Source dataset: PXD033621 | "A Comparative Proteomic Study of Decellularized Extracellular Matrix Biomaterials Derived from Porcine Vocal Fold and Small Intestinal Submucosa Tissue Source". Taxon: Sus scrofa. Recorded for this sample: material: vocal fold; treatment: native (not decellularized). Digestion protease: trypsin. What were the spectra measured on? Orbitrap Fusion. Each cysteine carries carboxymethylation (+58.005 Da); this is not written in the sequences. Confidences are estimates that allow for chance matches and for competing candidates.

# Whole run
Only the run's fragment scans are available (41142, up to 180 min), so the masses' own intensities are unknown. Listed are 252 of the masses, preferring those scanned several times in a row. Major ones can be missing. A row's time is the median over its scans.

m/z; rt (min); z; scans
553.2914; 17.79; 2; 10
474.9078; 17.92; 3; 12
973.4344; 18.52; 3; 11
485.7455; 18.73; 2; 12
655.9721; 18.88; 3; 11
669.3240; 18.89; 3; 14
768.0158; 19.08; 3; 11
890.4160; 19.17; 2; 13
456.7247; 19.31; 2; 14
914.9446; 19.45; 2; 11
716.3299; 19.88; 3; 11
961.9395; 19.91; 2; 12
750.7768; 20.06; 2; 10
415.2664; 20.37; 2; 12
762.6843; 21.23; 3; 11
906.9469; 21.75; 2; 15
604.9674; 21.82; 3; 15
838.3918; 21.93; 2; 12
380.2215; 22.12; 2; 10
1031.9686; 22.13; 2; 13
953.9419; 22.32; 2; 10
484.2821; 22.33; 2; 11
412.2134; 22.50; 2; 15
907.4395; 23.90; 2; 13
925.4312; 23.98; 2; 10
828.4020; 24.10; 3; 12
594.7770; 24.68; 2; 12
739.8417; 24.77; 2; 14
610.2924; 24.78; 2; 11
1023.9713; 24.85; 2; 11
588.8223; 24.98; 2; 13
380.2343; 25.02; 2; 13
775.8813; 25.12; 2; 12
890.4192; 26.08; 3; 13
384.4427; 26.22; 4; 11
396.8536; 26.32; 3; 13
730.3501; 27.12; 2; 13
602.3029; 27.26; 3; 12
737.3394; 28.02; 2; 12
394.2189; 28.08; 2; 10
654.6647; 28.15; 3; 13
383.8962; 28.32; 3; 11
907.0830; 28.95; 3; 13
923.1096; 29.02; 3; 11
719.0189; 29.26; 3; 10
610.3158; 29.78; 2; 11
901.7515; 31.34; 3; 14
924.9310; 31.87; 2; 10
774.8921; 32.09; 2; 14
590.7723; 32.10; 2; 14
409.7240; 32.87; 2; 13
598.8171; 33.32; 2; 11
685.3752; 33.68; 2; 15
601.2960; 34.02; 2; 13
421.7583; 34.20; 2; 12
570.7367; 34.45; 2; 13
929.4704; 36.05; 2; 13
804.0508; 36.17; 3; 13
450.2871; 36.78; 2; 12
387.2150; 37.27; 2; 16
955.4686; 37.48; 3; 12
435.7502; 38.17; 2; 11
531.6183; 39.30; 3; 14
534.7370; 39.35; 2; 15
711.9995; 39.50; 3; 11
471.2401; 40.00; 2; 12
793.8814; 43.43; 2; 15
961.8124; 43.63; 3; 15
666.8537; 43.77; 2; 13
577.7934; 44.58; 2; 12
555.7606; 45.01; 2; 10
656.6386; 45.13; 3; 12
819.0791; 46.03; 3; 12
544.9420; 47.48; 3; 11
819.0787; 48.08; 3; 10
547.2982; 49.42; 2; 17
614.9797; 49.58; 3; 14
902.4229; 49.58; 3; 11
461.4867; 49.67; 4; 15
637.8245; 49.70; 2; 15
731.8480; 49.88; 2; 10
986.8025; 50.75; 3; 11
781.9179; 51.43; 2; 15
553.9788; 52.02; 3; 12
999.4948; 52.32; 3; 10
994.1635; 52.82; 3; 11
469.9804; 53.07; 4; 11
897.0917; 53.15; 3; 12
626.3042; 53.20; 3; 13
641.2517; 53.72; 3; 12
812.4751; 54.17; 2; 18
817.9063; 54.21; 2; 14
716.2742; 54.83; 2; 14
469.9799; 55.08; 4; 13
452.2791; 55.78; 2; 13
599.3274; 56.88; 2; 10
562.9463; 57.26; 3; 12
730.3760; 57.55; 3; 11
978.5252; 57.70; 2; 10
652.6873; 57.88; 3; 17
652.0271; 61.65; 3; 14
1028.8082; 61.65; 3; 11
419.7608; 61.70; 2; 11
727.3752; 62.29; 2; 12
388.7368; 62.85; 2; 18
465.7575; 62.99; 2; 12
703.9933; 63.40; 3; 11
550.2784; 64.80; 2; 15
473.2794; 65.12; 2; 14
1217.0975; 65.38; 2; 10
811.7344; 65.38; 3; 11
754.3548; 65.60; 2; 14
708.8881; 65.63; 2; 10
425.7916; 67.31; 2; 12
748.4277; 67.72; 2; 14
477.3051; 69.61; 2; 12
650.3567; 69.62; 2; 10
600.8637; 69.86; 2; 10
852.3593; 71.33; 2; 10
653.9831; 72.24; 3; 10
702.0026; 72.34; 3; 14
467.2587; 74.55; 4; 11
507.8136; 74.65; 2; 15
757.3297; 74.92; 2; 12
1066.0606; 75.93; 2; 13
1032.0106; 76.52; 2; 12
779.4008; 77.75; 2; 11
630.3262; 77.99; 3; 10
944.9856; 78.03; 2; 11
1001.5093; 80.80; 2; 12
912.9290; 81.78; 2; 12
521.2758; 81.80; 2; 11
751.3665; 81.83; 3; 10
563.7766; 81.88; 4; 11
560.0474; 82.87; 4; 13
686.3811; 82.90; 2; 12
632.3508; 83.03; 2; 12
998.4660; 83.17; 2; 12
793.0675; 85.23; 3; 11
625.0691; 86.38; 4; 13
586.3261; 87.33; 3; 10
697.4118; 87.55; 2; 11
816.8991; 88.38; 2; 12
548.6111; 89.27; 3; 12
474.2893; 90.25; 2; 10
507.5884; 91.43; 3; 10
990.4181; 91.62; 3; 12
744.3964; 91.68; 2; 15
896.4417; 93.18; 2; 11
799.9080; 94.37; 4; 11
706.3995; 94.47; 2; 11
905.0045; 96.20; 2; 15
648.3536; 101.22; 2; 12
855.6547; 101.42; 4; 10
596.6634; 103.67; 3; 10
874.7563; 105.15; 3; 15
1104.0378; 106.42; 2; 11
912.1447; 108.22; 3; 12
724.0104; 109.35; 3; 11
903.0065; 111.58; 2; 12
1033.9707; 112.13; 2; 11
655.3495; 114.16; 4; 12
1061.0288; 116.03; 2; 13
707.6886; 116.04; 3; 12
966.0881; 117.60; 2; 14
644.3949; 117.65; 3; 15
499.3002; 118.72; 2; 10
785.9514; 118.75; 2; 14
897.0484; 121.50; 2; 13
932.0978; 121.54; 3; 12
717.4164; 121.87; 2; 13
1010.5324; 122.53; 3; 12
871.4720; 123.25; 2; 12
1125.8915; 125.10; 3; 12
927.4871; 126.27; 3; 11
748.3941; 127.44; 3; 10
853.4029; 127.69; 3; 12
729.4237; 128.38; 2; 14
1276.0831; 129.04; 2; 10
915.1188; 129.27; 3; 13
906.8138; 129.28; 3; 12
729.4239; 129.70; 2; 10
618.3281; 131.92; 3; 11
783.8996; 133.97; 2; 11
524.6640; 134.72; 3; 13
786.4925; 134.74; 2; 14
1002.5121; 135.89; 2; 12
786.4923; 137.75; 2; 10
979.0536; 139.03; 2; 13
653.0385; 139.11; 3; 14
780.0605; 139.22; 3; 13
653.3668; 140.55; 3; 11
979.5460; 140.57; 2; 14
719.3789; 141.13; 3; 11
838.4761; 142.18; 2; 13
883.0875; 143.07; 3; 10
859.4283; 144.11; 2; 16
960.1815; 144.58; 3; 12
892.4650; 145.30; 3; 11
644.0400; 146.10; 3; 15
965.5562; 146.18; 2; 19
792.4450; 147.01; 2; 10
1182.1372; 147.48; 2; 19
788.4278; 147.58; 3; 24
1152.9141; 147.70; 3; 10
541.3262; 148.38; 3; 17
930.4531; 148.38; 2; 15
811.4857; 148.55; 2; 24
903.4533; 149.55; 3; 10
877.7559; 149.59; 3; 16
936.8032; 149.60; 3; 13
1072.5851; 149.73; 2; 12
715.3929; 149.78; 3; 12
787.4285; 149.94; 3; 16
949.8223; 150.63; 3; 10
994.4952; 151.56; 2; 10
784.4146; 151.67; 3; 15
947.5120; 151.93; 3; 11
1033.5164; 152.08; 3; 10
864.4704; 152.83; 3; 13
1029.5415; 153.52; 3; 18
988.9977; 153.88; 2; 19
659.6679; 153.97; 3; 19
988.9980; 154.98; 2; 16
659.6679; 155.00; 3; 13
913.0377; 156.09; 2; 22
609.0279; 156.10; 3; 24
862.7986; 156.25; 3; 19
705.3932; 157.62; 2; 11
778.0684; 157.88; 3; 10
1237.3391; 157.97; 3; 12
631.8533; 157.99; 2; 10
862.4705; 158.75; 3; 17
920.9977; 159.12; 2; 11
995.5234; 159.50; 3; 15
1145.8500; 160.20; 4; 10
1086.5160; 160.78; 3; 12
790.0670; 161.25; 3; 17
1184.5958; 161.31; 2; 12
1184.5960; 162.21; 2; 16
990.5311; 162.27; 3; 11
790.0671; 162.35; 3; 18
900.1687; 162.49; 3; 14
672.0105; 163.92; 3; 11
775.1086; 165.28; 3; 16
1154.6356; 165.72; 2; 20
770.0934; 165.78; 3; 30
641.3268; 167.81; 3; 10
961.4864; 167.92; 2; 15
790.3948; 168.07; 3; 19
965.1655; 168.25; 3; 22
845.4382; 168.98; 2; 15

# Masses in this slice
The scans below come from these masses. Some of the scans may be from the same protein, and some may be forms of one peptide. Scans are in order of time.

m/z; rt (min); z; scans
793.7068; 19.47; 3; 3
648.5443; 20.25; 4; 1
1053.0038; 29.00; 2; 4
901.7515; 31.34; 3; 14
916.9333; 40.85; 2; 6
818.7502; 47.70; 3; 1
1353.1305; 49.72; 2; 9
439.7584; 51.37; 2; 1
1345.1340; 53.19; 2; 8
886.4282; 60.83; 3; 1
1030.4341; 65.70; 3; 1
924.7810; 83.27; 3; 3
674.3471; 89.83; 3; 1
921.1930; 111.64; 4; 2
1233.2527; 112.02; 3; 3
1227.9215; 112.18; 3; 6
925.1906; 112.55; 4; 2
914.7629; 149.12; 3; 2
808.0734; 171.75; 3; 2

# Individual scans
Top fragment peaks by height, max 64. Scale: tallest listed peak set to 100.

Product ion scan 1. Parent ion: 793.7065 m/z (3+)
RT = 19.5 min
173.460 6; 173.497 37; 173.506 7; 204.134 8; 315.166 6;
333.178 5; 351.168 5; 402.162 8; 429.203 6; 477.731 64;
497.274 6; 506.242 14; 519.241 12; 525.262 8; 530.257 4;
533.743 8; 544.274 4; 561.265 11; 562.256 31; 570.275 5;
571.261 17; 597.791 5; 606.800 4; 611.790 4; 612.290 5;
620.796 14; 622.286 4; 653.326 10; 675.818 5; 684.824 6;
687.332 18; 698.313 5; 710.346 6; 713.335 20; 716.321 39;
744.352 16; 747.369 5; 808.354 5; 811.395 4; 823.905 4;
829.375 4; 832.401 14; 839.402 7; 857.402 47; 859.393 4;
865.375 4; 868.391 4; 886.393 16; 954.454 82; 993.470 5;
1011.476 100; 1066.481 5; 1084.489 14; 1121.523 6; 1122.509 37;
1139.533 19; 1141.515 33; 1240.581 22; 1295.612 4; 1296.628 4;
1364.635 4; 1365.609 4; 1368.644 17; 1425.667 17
Sequence: GDTGAKGEP[Oxidation]GPTGVQGPP[Oxidation]GPAGEEGK
Estimated probability: 90%
Ions assigned: 204.134 y2+; 315.166 y3-H2O+; 333.178 y3+; 402.162 b5+; 429.203 y9++; 477.731 y10++; 506.242 y11++; 519.241 y5+; 530.257 b6+; 533.743 b12-H2O++; 561.265 y12-H2O++; 562.256 b13-H2O++; 570.275 y12++; 571.261 b13++; 611.790 b14-H2O++; 612.290 b14-H2O++ iso1; 620.796 b14++; 675.818 b15-H2O++; 684.824 b15++; 687.332 y7+; 698.313 b8-H2O+; 713.335 b16++; 716.321 b8+; 744.352 y8+; 747.369 y16++; 829.375 b9+; 832.401 y18++; 857.402 y9+; 868.391 b10-H2O+; 886.393 b10+; 954.454 y10+; 993.470 y11-H2O+; 1011.476 y11+; 1066.481 b12-H2O+; 1084.489 b12+; 1121.523 y12-H2O+; 1122.509 y12-NH3+; 1139.533 y12+; 1141.515 b13+; 1240.581 b14+; 1295.612 y14+; 1368.644 b15+; 1425.667 b16+

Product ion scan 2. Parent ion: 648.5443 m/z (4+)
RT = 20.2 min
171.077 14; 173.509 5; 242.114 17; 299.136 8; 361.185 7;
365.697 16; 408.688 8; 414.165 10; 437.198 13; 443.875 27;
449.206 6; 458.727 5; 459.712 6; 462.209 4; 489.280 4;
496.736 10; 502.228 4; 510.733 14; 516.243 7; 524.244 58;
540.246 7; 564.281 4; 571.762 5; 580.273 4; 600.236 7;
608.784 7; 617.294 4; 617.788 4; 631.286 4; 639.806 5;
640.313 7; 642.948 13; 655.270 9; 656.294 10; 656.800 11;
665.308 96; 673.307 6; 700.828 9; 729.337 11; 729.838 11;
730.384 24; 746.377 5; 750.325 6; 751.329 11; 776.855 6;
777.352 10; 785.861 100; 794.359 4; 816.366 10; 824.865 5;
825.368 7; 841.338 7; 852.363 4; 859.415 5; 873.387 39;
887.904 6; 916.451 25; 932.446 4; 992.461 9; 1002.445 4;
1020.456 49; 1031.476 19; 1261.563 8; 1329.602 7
Sequence: unidentified

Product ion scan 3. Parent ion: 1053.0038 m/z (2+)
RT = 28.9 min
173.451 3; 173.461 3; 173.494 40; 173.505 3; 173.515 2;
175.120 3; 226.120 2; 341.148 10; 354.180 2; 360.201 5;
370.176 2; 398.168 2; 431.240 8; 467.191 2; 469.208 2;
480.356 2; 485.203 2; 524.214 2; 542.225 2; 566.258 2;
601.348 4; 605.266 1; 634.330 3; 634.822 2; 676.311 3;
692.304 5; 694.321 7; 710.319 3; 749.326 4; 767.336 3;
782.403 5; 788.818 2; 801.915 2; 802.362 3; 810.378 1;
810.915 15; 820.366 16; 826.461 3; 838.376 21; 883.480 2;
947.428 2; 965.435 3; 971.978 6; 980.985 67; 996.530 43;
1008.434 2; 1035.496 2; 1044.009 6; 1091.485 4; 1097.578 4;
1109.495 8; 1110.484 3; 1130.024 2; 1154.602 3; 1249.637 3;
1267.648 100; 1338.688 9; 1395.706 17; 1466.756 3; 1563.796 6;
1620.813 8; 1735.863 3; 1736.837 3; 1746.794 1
Sequence: GSPGADGPAGAP[Oxidation]GTP[Oxidation]GPQGIAGQR
Estimated probability: 90%
Ions assigned: 175.120 y1+; 226.120 internal PQ; 341.148 internal PGAD; 360.201 y3+; 370.176 b5+; 398.168 internal PGADG; 431.240 y4+; 467.191 b6-H2O+; 485.203 b6+; 524.214 b7-H2O+; 542.225 b7+; 601.348 y6+; 634.330 y13++; 692.304 b9-H2O+; 710.319 b9+; 749.326 b10-H2O+; 767.336 b10+; 782.403 y17++; 801.915 y18-H2O++; 810.378 a11+; 810.915 y18++; 820.366 b11-H2O+; 826.461 y8+; 838.376 b11+; 883.480 y9+; 971.978 y22-H2O++; 980.985 y22++; 996.530 y10+; 1008.434 b13+; 1044.009 precursor-H2O++; 1091.485 b14-H2O+; 1097.578 y11+; 1109.495 b14+; 1154.602 y12+; 1249.637 y13-H2O+; 1267.648 y13+; 1338.688 y14+; 1395.706 y15+; 1466.756 y16+; 1563.796 y17+; 1620.813 y18+; 1735.863 y19+

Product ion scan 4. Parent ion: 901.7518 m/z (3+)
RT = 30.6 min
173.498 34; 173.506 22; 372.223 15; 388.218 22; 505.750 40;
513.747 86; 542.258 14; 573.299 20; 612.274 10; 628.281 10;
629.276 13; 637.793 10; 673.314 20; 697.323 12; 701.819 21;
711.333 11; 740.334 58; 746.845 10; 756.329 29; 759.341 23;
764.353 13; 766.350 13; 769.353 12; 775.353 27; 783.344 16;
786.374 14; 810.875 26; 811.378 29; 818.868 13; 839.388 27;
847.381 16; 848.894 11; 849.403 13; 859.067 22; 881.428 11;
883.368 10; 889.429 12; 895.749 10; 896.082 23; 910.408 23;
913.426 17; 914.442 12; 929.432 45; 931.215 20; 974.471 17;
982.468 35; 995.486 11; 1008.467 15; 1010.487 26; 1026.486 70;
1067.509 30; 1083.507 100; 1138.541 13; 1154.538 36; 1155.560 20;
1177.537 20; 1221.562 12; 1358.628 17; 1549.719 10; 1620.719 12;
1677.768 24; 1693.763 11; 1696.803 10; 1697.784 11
Sequence: GAPGDRGEP[Oxidation]GPP[Oxidation]GPAGFAGPP[Oxidation]GADGQP[Oxidation]GAK
Estimated probability: 55%
Competing matches: GAP[Oxidation]GDRGEPGPP[Oxidation]GPAGFAGPP[Oxidation]GADGQP[Oxidation]GAK 15%
Ions assigned (first sequence): 388.218 y4+; 513.747 y11++; 542.258 y12++; 573.299 y6+; 612.274 internal PGDRGE; 629.276 b14-NH3++; 637.793 b14++; 673.314 b15++; 701.819 b16++; 740.334 b8+; 766.350 b17-H2O++; 775.353 b17++; 810.875 b18++; 811.378 b18++ iso1; 839.388 b19++; 848.894 y19++; 849.403 y19++ iso1; 859.067 y28+++; 895.749 precursor-H2O+++; 896.082 precursor-NH3+++; 910.408 b10+; 929.432 y10+; 982.468 y22++; 1008.467 b23++; 1026.486 y11+; 1083.507 y12+; 1154.538 y13+; 1177.537 b13+; 1358.628 y15+; 1549.719 b17+; 1620.719 b18+; 1677.768 b19+; 1696.803 y19+

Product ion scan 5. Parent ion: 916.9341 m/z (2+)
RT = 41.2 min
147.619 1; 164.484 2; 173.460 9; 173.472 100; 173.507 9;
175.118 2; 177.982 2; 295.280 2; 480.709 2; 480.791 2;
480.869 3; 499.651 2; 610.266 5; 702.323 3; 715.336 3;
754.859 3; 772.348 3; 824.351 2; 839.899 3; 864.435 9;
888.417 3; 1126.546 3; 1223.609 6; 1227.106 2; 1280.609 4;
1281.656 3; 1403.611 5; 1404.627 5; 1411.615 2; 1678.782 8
Sequence: GPP[Oxidation]GPMGPP[Oxidation]GLAGPP[Oxidation]GESGR
Estimated probability: 35%
Ions assigned: 175.118 y1+; 610.266 b7+; 715.336 y7+; 754.859 y16++; 772.348 y8+; 839.899 y18++; 888.417 y19++; 1126.546 y12+; 1223.609 y13+; 1280.609 y14+; 1678.782 y18+

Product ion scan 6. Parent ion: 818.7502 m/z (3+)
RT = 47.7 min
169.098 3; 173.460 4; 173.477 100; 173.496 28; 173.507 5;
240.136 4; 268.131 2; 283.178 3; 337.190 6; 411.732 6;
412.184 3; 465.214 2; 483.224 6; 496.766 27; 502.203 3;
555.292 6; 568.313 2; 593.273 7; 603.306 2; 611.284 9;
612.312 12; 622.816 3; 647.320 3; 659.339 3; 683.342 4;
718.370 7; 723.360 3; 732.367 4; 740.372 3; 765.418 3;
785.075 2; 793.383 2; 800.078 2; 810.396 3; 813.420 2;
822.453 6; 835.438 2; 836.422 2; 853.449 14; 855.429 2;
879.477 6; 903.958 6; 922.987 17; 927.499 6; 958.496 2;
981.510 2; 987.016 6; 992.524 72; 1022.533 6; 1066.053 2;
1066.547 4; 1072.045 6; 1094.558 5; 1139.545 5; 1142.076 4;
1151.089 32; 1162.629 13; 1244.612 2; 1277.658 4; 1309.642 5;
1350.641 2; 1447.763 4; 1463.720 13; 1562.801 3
Sequence: GPP[Oxidation]GSAGAPGKDGLNGLP[Oxidation]GPIGP[Oxidation]P[Oxidation]GPR
Estimated probability: 20%
Competing matches: GPP[Oxidation]GSAGAPGKDGLNGLP[Oxidation]GPIGPP[Oxidation]GP[Oxidation]R 20%
Ions assigned (first sequence): 240.136 a3+; 268.131 b3+; 283.178 internal PGK; 411.732 y8++; 412.184 b5+; 465.214 b6-H2O+; 483.224 b6+; 496.766 y10++; 555.292 y5+; 568.313 internal PGKDGL; 593.273 b8-H2O+; 611.284 b8+; 612.312 y6+; 723.360 b17-NH3++; 822.453 y8+; 879.477 y9+; 992.524 y10+; 1142.076 y25-NH3++; 1162.629 y12+

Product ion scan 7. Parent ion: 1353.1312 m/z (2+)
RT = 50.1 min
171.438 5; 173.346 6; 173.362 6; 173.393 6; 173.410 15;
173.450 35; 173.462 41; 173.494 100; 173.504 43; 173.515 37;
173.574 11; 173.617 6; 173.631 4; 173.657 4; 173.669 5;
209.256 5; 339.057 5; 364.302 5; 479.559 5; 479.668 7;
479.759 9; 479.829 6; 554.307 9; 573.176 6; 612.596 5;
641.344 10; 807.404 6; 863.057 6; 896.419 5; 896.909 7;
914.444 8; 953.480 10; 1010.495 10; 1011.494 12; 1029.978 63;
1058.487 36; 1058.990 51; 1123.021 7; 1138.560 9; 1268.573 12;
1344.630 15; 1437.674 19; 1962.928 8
Sequence: GFSGLQGPP[Oxidation]GPP[Oxidation]GSP[Oxidation]GEQGPSGASGPAGPR
Estimated probability: 35%
Ions assigned: 554.307 y6+; 641.344 y7+; 896.419 y20++; 914.444 b10+; 953.480 y11+; 1010.495 y12+; 1011.494 b11+; 1029.978 y23++; 1058.487 y24++; 1058.990 y24++ iso1; 1138.560 y13+; 1268.573 b14+; 1344.630 precursor-NH3++; 1437.674 y16+

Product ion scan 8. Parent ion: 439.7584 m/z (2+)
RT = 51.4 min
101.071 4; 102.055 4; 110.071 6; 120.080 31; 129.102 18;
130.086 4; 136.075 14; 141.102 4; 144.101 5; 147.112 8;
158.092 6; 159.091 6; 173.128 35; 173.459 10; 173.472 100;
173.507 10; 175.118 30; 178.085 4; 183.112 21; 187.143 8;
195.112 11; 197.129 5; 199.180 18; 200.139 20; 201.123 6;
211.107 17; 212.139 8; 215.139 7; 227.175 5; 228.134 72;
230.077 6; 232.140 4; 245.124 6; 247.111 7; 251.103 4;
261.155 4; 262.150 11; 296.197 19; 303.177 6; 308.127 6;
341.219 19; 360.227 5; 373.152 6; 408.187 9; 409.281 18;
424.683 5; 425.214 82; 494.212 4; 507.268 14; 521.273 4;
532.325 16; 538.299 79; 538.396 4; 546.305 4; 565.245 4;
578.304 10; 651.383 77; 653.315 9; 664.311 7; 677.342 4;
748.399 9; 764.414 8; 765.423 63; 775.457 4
Sequence: INLLYSR
Estimated probability: 99%
Ions assigned: 136.075 Imm-Y; 158.092 y1-NH3+; 175.118 y1+; 199.180 internal LL-CO; 200.139 a2+; 211.107 b2-NH3+; 227.175 internal LL; 228.134 b2+; 245.124 y2-NH3+; 251.103 internal YS; 262.150 y2+; 341.219 b3+; 408.187 y3-NH3+; 425.214 y3+; 521.273 y4-NH3+; 538.299 y4+; 651.383 y5+; 748.399 y6-NH3+; 765.423 y6+

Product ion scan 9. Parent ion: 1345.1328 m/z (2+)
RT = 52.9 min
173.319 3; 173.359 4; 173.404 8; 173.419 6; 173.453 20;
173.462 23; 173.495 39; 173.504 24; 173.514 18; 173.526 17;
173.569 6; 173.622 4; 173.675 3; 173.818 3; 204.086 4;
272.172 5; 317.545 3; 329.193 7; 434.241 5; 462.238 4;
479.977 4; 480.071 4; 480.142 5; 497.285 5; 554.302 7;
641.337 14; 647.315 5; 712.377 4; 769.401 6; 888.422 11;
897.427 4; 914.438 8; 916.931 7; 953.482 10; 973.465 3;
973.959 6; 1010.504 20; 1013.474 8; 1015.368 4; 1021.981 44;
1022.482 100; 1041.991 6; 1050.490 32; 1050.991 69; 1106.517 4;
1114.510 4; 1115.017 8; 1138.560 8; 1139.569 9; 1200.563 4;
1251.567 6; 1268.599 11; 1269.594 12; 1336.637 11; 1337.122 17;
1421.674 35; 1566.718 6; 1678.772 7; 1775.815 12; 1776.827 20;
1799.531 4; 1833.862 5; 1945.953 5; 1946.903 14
Sequence: GFSGLQGPP[Oxidation]GPP[Oxidation]GSPGEQGPSGASGPAGPR
Estimated probability: 75%
Ions assigned: 272.172 y2+; 329.193 y3+; 434.241 a5+; 462.238 b5+; 497.285 y5+; 554.302 y6+; 641.337 y7+; 647.315 b7+; 712.377 y8+; 769.401 y9+; 888.422 y20++; 914.438 b10+; 916.931 y21++; 953.482 y11+; 973.465 y22++; 973.959 y22++ iso1; 1010.504 y12+; 1013.474 y23-NH3++; 1021.981 y23++; 1022.482 y23++ iso1; 1041.991 y24-NH3++; 1050.490 y24++; 1050.991 y24++ iso1; 1106.517 b12-H2O+; 1114.510 y25++; 1115.017 y25++ iso1; 1138.560 y13+; 1139.569 y13+ iso1; 1251.567 b14-NH3+; 1268.599 b14+; 1269.594 b14+ iso1; 1336.637 precursor-NH3++; 1421.674 y16+; 1678.772 y19+; 1775.815 y20+; 1776.827 y20+ iso1; 1833.862 b20+

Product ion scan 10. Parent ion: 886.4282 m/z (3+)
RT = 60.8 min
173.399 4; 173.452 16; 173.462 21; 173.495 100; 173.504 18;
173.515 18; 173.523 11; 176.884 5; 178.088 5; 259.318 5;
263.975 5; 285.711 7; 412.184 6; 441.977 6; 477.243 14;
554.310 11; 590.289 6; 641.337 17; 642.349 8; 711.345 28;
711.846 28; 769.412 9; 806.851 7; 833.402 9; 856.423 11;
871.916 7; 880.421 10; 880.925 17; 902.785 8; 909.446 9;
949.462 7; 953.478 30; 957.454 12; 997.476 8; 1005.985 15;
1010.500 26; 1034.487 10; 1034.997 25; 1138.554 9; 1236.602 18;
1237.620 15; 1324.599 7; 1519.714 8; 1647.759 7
Sequence: GFSGLQGPPGPPGSPGEQGPSGASGPAGPR
Estimated probability: 90%
Ions assigned: 412.184 internal PGEQ; 477.243 y11++; 554.310 y6+; 590.289 b6+; 641.337 y7+; 711.345 y16++; 711.846 y16++ iso1; 856.423 y10+; 871.916 y20-NH3++; 880.421 y20++; 880.925 y20++ iso1; 953.478 y11+; 957.454 y22++; 997.476 y23-NH3++; 1005.985 y23++; 1010.500 y12+; 1034.487 y24++; 1138.554 y13+; 1236.602 b14+; 1324.599 y15+; 1519.714 b17+; 1647.759 b18+

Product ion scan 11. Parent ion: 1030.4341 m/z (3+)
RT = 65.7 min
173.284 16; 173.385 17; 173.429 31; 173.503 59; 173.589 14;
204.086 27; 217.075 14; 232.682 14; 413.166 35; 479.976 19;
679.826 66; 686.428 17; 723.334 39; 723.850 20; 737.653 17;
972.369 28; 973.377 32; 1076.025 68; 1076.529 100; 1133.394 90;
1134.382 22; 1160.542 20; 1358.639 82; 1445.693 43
Sequence: VPAGECCPVCPEGEVSPTDQETTGVEGPK
Estimated probability: 60%
Ions assigned: 413.166 internal PEGE; 679.826 y13++; 723.334 y14++; 972.369 b9+; 973.377 b9+ iso1; 1133.394 b10+; 1160.542 y11+; 1358.639 y13+; 1445.693 y14+

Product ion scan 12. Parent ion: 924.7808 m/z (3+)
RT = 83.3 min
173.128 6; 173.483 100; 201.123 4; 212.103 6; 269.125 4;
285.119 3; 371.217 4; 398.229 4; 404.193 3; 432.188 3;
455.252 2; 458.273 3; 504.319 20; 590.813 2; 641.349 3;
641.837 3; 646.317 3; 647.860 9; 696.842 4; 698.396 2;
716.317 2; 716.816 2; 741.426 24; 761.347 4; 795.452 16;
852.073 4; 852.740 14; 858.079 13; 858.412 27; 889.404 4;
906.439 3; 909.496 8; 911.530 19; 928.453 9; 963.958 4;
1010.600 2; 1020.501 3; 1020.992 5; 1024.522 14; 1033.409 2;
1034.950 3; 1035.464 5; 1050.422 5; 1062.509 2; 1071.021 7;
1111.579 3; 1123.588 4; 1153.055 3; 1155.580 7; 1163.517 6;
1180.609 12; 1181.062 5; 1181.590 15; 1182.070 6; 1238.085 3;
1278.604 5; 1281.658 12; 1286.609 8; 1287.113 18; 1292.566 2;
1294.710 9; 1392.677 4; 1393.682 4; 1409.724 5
Sequence: VTPNGYTLDQCIQTGVDNPGHPFIK
Estimated probability: 99%
Ions assigned: 173.128 a2+; 201.123 b2+; 269.125 internal PNG; 398.229 y7++; 432.188 internal PNGY; 455.252 y8++; 504.319 y4+; 590.813 y11++; 646.317 internal PNGYTL; 696.842 y13-NH3++; 698.396 y6+; 716.317 b7-NH3+; 795.452 y7+; 858.079 y23+++; 858.412 y23+++ iso1; 906.439 y16++; 909.496 y8+; 963.958 y17++; 1020.501 y18++; 1024.522 y9+; 1062.509 y19-NH3++; 1071.021 y19++; 1123.588 y10+; 1180.609 y11+; 1181.062 y21++; 1238.085 y22++; 1281.658 y12+; 1286.609 y23++; 1287.113 y23++ iso1; 1392.677 y13-NH3+; 1393.682 y13-NH3+ iso1; 1409.724 y13+

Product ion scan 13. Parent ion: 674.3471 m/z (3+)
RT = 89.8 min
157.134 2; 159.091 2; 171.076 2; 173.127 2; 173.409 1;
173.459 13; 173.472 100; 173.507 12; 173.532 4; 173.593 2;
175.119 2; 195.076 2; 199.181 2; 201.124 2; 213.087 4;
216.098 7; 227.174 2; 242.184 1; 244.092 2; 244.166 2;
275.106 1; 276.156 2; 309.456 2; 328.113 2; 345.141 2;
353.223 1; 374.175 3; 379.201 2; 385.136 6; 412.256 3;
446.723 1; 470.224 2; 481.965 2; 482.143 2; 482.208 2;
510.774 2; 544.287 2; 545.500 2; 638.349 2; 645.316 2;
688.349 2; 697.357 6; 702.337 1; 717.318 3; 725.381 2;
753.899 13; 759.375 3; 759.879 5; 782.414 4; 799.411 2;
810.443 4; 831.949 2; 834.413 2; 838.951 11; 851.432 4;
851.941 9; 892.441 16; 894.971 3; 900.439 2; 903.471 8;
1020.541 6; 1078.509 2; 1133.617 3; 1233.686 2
Sequence: TNEGILCVIKPLNYEEK
Estimated probability: 99%
Ions assigned: 216.098 b2+; 276.156 y2+; 328.113 b3-NH3+; 345.141 b3+; 374.175 internal LCV; 385.136 b4-NH3+; 446.723 y7++; 510.774 y8++; 688.349 y11-H2O++; 697.357 y11++; 753.899 y12++; 810.443 y13++; 838.951 y14++; 892.441 y7+; 894.971 y15-NH3++; 903.471 y15++; 1020.541 y8+; 1133.617 y9+

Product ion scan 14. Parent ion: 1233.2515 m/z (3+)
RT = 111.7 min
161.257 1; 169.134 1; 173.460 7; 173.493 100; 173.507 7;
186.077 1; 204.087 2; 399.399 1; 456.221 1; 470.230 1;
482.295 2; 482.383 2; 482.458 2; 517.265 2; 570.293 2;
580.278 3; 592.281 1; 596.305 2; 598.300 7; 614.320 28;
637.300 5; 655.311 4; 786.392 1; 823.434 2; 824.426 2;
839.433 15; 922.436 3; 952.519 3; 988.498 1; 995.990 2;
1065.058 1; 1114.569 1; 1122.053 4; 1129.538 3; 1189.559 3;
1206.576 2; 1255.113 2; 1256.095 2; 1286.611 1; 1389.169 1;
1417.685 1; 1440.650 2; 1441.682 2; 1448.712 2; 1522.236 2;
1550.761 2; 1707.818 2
Sequence: TGDAGPVGPP[Oxidation]GP[Oxidation]PGPPGP[Oxidation]PGPPSGGFDFSFLPQPP[Oxidation]QEK
Estimated probability: 10%
Competing matches: TGDAGPVGP[Oxidation]PGPP[Oxidation]GPPGP[Oxidation]PGPPSGGFDFSFLPQPP[Oxidation]QEK 10%; TGDAGPVGP[Oxidation]PGP[Oxidation]PGPPGPP[Oxidation]GPPSGGFDFSFLPQPP[Oxidation]QEK 10%
Ions assigned (first sequence): 517.265 y4+; 580.278 b7-H2O+; 596.305 y5-H2O+; 614.320 y5+; 637.300 b8-H2O+; 655.311 b8+; 839.433 y7+; 922.436 b11+; 952.519 y8+; 995.990 y18++; 1129.538 y21++; 1189.559 b14+; 1206.576 y23++; 1255.113 y24++; 1286.611 b15+; 1448.712 y12+; 1522.236 y30++; 1550.761 y31++; 1707.818 b20+

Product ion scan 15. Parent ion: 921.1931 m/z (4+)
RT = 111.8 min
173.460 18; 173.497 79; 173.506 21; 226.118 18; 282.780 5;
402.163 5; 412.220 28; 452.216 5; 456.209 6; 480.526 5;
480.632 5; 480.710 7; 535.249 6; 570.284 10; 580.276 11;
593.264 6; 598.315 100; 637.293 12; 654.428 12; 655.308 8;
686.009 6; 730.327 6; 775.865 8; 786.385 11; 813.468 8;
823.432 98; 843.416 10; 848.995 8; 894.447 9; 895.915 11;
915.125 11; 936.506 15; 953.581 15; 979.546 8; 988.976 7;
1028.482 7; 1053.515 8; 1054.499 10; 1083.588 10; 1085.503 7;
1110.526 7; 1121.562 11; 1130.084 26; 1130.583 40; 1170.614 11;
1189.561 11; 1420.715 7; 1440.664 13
Sequence: unknown

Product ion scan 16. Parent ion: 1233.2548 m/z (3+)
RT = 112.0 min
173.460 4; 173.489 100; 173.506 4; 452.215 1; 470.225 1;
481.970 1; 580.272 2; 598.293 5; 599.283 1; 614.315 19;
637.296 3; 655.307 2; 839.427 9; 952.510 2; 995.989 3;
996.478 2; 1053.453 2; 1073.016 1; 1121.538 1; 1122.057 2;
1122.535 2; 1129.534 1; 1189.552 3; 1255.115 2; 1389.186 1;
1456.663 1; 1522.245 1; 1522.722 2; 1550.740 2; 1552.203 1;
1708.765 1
Sequence: TGDAGPVGPP[Oxidation]GP[Oxidation]PGP[Oxidation]PGPPGPPSGGFDFSFLPQP[Oxidation]PQEK
Estimated probability: 5%
Competing matches: TGDAGPVGPPGP[Oxidation]P[Oxidation]GP[Oxidation]PGPPGPPSGGFDFSFLPQP[Oxidation]PQEK 5%; TGDAGPVGP[Oxidation]P[Oxidation]GPPGP[Oxidation]PGPPGPPSGGFDFSFLPQP[Oxidation]PQEK 5%; TGDAGPVGP[Oxidation]PGPP[Oxidation]GP[Oxidation]PGPPGPPSGGFDFSFLPQP[Oxidation]PQEK 5%
Ions assigned (first sequence): 580.272 b7-H2O+; 598.293 b7+; 614.315 y5+; 637.296 b8-H2O+; 655.307 b8+; 839.427 y7+; 952.510 y8+; 995.989 y18++; 1073.016 y20++; 1121.538 y21++; 1189.552 b14+; 1255.115 y24++; 1456.663 b17+; 1522.245 y30++; 1550.740 y31++

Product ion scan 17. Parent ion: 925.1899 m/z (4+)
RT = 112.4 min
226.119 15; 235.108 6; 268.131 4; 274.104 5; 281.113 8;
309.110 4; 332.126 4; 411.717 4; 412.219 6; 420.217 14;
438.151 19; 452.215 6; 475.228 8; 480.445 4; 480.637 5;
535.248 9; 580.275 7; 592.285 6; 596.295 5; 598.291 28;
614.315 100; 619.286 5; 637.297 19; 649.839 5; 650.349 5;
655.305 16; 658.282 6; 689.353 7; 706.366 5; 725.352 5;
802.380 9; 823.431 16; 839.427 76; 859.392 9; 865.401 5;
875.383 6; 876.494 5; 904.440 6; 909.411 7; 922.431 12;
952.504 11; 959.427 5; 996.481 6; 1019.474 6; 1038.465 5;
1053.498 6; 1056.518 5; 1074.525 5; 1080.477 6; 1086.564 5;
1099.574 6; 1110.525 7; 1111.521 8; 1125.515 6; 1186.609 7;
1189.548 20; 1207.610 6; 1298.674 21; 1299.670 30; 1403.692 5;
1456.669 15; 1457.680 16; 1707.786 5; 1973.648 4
Sequence: TGDAGPVGPP[Oxidation]GPP[Oxidation]GP[Oxidation]PGPPGPPSGGFDFSFLPQP[Oxidation]PQEK
Estimated probability: 15%
Competing matches: TGDAGPVGP[Oxidation]PGPP[Oxidation]GPP[Oxidation]GPPGPPSGGFDFSFLPQP[Oxidation]PQEK 15%
Ions assigned (first sequence): 226.119 internal PQ; 235.108 internal FS; 268.131 internal GPP[Oxidation]; 274.104 b3+; 420.217 y7++; 535.248 internal PP[Oxidation]GPP[Oxidation]G; 580.275 b7-H2O+; 596.295 y5-H2O+; 598.291 b7+; 614.315 y5+; 637.297 b8-H2O+; 655.305 b8+; 725.352 y6-NH3+; 839.427 y7+; 865.401 b10+; 922.431 b11+; 952.504 y8+; 1019.474 b12+; 1099.574 y9+; 1186.609 y10+; 1189.548 b14+; 1456.669 b17+; 1457.680 b17+ iso1; 1707.786 b20+

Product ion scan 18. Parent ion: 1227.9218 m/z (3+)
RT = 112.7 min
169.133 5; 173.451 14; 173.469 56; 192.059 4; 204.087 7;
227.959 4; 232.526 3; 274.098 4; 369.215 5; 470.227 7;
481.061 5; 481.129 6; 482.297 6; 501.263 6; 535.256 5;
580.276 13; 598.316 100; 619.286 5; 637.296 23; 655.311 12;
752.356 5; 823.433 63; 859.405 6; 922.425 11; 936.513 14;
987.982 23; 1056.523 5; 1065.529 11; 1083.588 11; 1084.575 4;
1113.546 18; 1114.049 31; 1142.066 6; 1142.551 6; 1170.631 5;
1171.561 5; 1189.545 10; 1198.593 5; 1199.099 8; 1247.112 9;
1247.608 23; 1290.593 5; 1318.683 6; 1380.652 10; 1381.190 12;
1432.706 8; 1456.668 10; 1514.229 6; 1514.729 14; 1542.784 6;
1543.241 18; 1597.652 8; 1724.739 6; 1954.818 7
Sequence: TGDAGPVGPP[Oxidation]GPP[Oxidation]GPP[Oxidation]GPPGPPSGGFDFSFLPQPPQEK
Estimated probability: 35%
Ions assigned: 274.098 b3+; 501.263 y4+; 580.276 b7-H2O+; 598.316 y5+; 637.296 b8-H2O+; 655.311 b8+; 752.356 b9+; 823.433 y7+; 922.425 b11+; 936.513 y8+; 987.982 y18++; 1056.523 y20-NH3++; 1083.588 y9+; 1113.546 y21++; 1114.049 y21++ iso1; 1142.066 y22++; 1170.631 y10+; 1171.561 b14-H2O+; 1189.545 b14+; 1198.593 y23++; 1199.099 y23++ iso1; 1247.112 y24++; 1247.608 y24++ iso1; 1380.652 y27++; 1432.706 y12+; 1456.668 b17+; 1514.229 y30++; 1514.729 y30++ iso1

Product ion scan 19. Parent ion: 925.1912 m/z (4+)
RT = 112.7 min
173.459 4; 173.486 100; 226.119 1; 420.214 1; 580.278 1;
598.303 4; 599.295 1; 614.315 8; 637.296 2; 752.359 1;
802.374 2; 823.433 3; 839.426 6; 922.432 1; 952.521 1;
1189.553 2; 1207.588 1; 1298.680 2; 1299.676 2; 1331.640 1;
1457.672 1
Sequence: TGDAGPVGPP[Oxidation]GPP[Oxidation]GP[Oxidation]PGPPGPPSGGFDFSFLPQP[Oxidation]PQEK
Estimated probability: 10%
Competing matches: TGDAGPVGPP[Oxidation]GP[Oxidation]PGPP[Oxidation]GPPGPPSGGFDFSFLPQP[Oxidation]PQEK 10%; TGDAGPVGPP[Oxidation]GP[Oxidation]PGPPGPP[Oxidation]GPPSGGFDFSFLPQP[Oxidation]PQEK 10%
Ions assigned (first sequence): 420.214 y7++; 580.278 b7-H2O+; 614.315 y5+; 637.296 b8-H2O+; 752.359 b9+; 839.426 y7+; 922.432 b11+; 952.521 y8+; 1189.553 b14+; 1331.640 y26-NH3++

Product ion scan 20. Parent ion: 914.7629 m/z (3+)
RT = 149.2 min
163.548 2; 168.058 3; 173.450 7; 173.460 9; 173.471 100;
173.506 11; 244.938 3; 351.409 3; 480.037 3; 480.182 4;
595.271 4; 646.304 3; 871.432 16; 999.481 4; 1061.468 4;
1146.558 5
Sequence: MFTSGIDLVDMASDIFQPQGEDVAR
Estimated probability: 60%
Ions assigned: 646.304 y6+; 871.432 y8+; 999.481 y9+; 1146.558 y10+

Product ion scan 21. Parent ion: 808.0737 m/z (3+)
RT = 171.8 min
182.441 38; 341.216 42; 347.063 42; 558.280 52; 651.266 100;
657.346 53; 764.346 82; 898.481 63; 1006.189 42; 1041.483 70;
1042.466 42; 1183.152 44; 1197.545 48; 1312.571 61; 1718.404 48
Sequence: SEVELVQIVIDGVNYLVDCEK
Estimated probability: 90%
Ions assigned: 341.216 internal LVQ; 558.280 b5+; 651.266 y5+; 657.346 b6+; 764.346 y6+; 898.481 b8+; 1197.545 y10+; 1312.571 y11+

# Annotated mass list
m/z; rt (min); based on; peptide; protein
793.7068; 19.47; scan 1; GDTGAKGEP[Oxidation]GPTGVQGPP[Oxidation]GPAGEEGK; COL1A1
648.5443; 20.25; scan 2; unassigned; -
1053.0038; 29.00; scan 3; GSPGADGPAGAP[Oxidation]GTP[Oxidation]GPQGIAGQR; COL1A1
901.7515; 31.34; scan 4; GAPGDRGEP[Oxidation]GPP[Oxidation]GPAGFAGPP[Oxidation]GADGQP[Oxidation]GAK (uncertain); COL1A1, if the peptide is right
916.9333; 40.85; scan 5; GPP[Oxidation]GPMGPP[Oxidation]GLAGPP[Oxidation]GESGR (only a guess); COL1A1, if the peptide is right
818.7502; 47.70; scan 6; GPP[Oxidation]GSAGAPGKDGLNGLP[Oxidation]GPIGP[Oxidation]P[Oxidation]GPR (only a guess); COL1A1, if the peptide is right
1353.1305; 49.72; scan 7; GFSGLQGPP[Oxidation]GPP[Oxidation]GSP[Oxidation]GEQGPSGASGPAGPR (only a guess); COL1A1, if the peptide is right
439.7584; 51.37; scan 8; INLLYSR; Delta(3,5)-Delta(2,4)-dienoyl-CoA isomerase, mitochondrial (A0A8D1XL17)
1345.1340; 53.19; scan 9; GFSGLQGPP[Oxidation]GPP[Oxidation]GSPGEQGPSGASGPAGPR (uncertain); COL1A1, if the peptide is right
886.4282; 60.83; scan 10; GFSGLQGPPGPPGSPGEQGPSGASGPAGPR; COL1A1
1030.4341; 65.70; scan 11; VPAGECCPVCPEGEVSPTDQETTGVEGPK (uncertain); COL1A1, if the peptide is right
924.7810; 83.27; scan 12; VTPNGYTLDQCIQTGVDNPGHPFIK; CKMT2
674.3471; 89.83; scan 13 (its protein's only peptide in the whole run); TNEGILCVIKPLNYEEK; DSC2 (rests on one peptide)
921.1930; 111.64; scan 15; unassigned; -
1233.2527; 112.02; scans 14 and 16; TGDAGPVGPP[Oxidation]GP[Oxidation]PGPPGP[Oxidation]PGPPSGGFDFSFLPQPP[Oxidation]QEK (only a guess); COL1A1, if the peptide is right
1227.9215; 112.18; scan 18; TGDAGPVGPP[Oxidation]GPP[Oxidation]GPP[Oxidation]GPPGPPSGGFDFSFLPQPPQEK (only a guess); COL1A1, if the peptide is right
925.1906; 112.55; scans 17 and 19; TGDAGPVGPP[Oxidation]GPP[Oxidation]GP[Oxidation]PGPPGPPSGGFDFSFLPQP[Oxidation]PQEK (only a guess); COL1A1, if the peptide is right
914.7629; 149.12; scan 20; MFTSGIDLVDMASDIFQPQGEDVAR (uncertain); Delta(3,5)-Delta(2,4)-dienoyl-CoA isomerase, mitochondrial (A0A8D1XL17), if the peptide is right
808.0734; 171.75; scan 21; SEVELVQIVIDGVNYLVDCEK; CKMT2

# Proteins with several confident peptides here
- Scans 1, 3 and 10: 3 peptides of Collagen type I alpha 1 chain (COL1A1, A0A8D1NJM6). These scans cover residues 445-470, 937-960 and 1114-1143 of its 1486 residues. Scans 4, 5, 6, 7, 9, 11, 14, 16, 17, 18 and 19 may belong here too.
- Scans 12 and 21: 2 peptides of Creatine kinase S-type, mitochondrial (CKMT2, A0A8D0TDG9). These scans cover residues 156-180 and 455-475 of its 493 residues.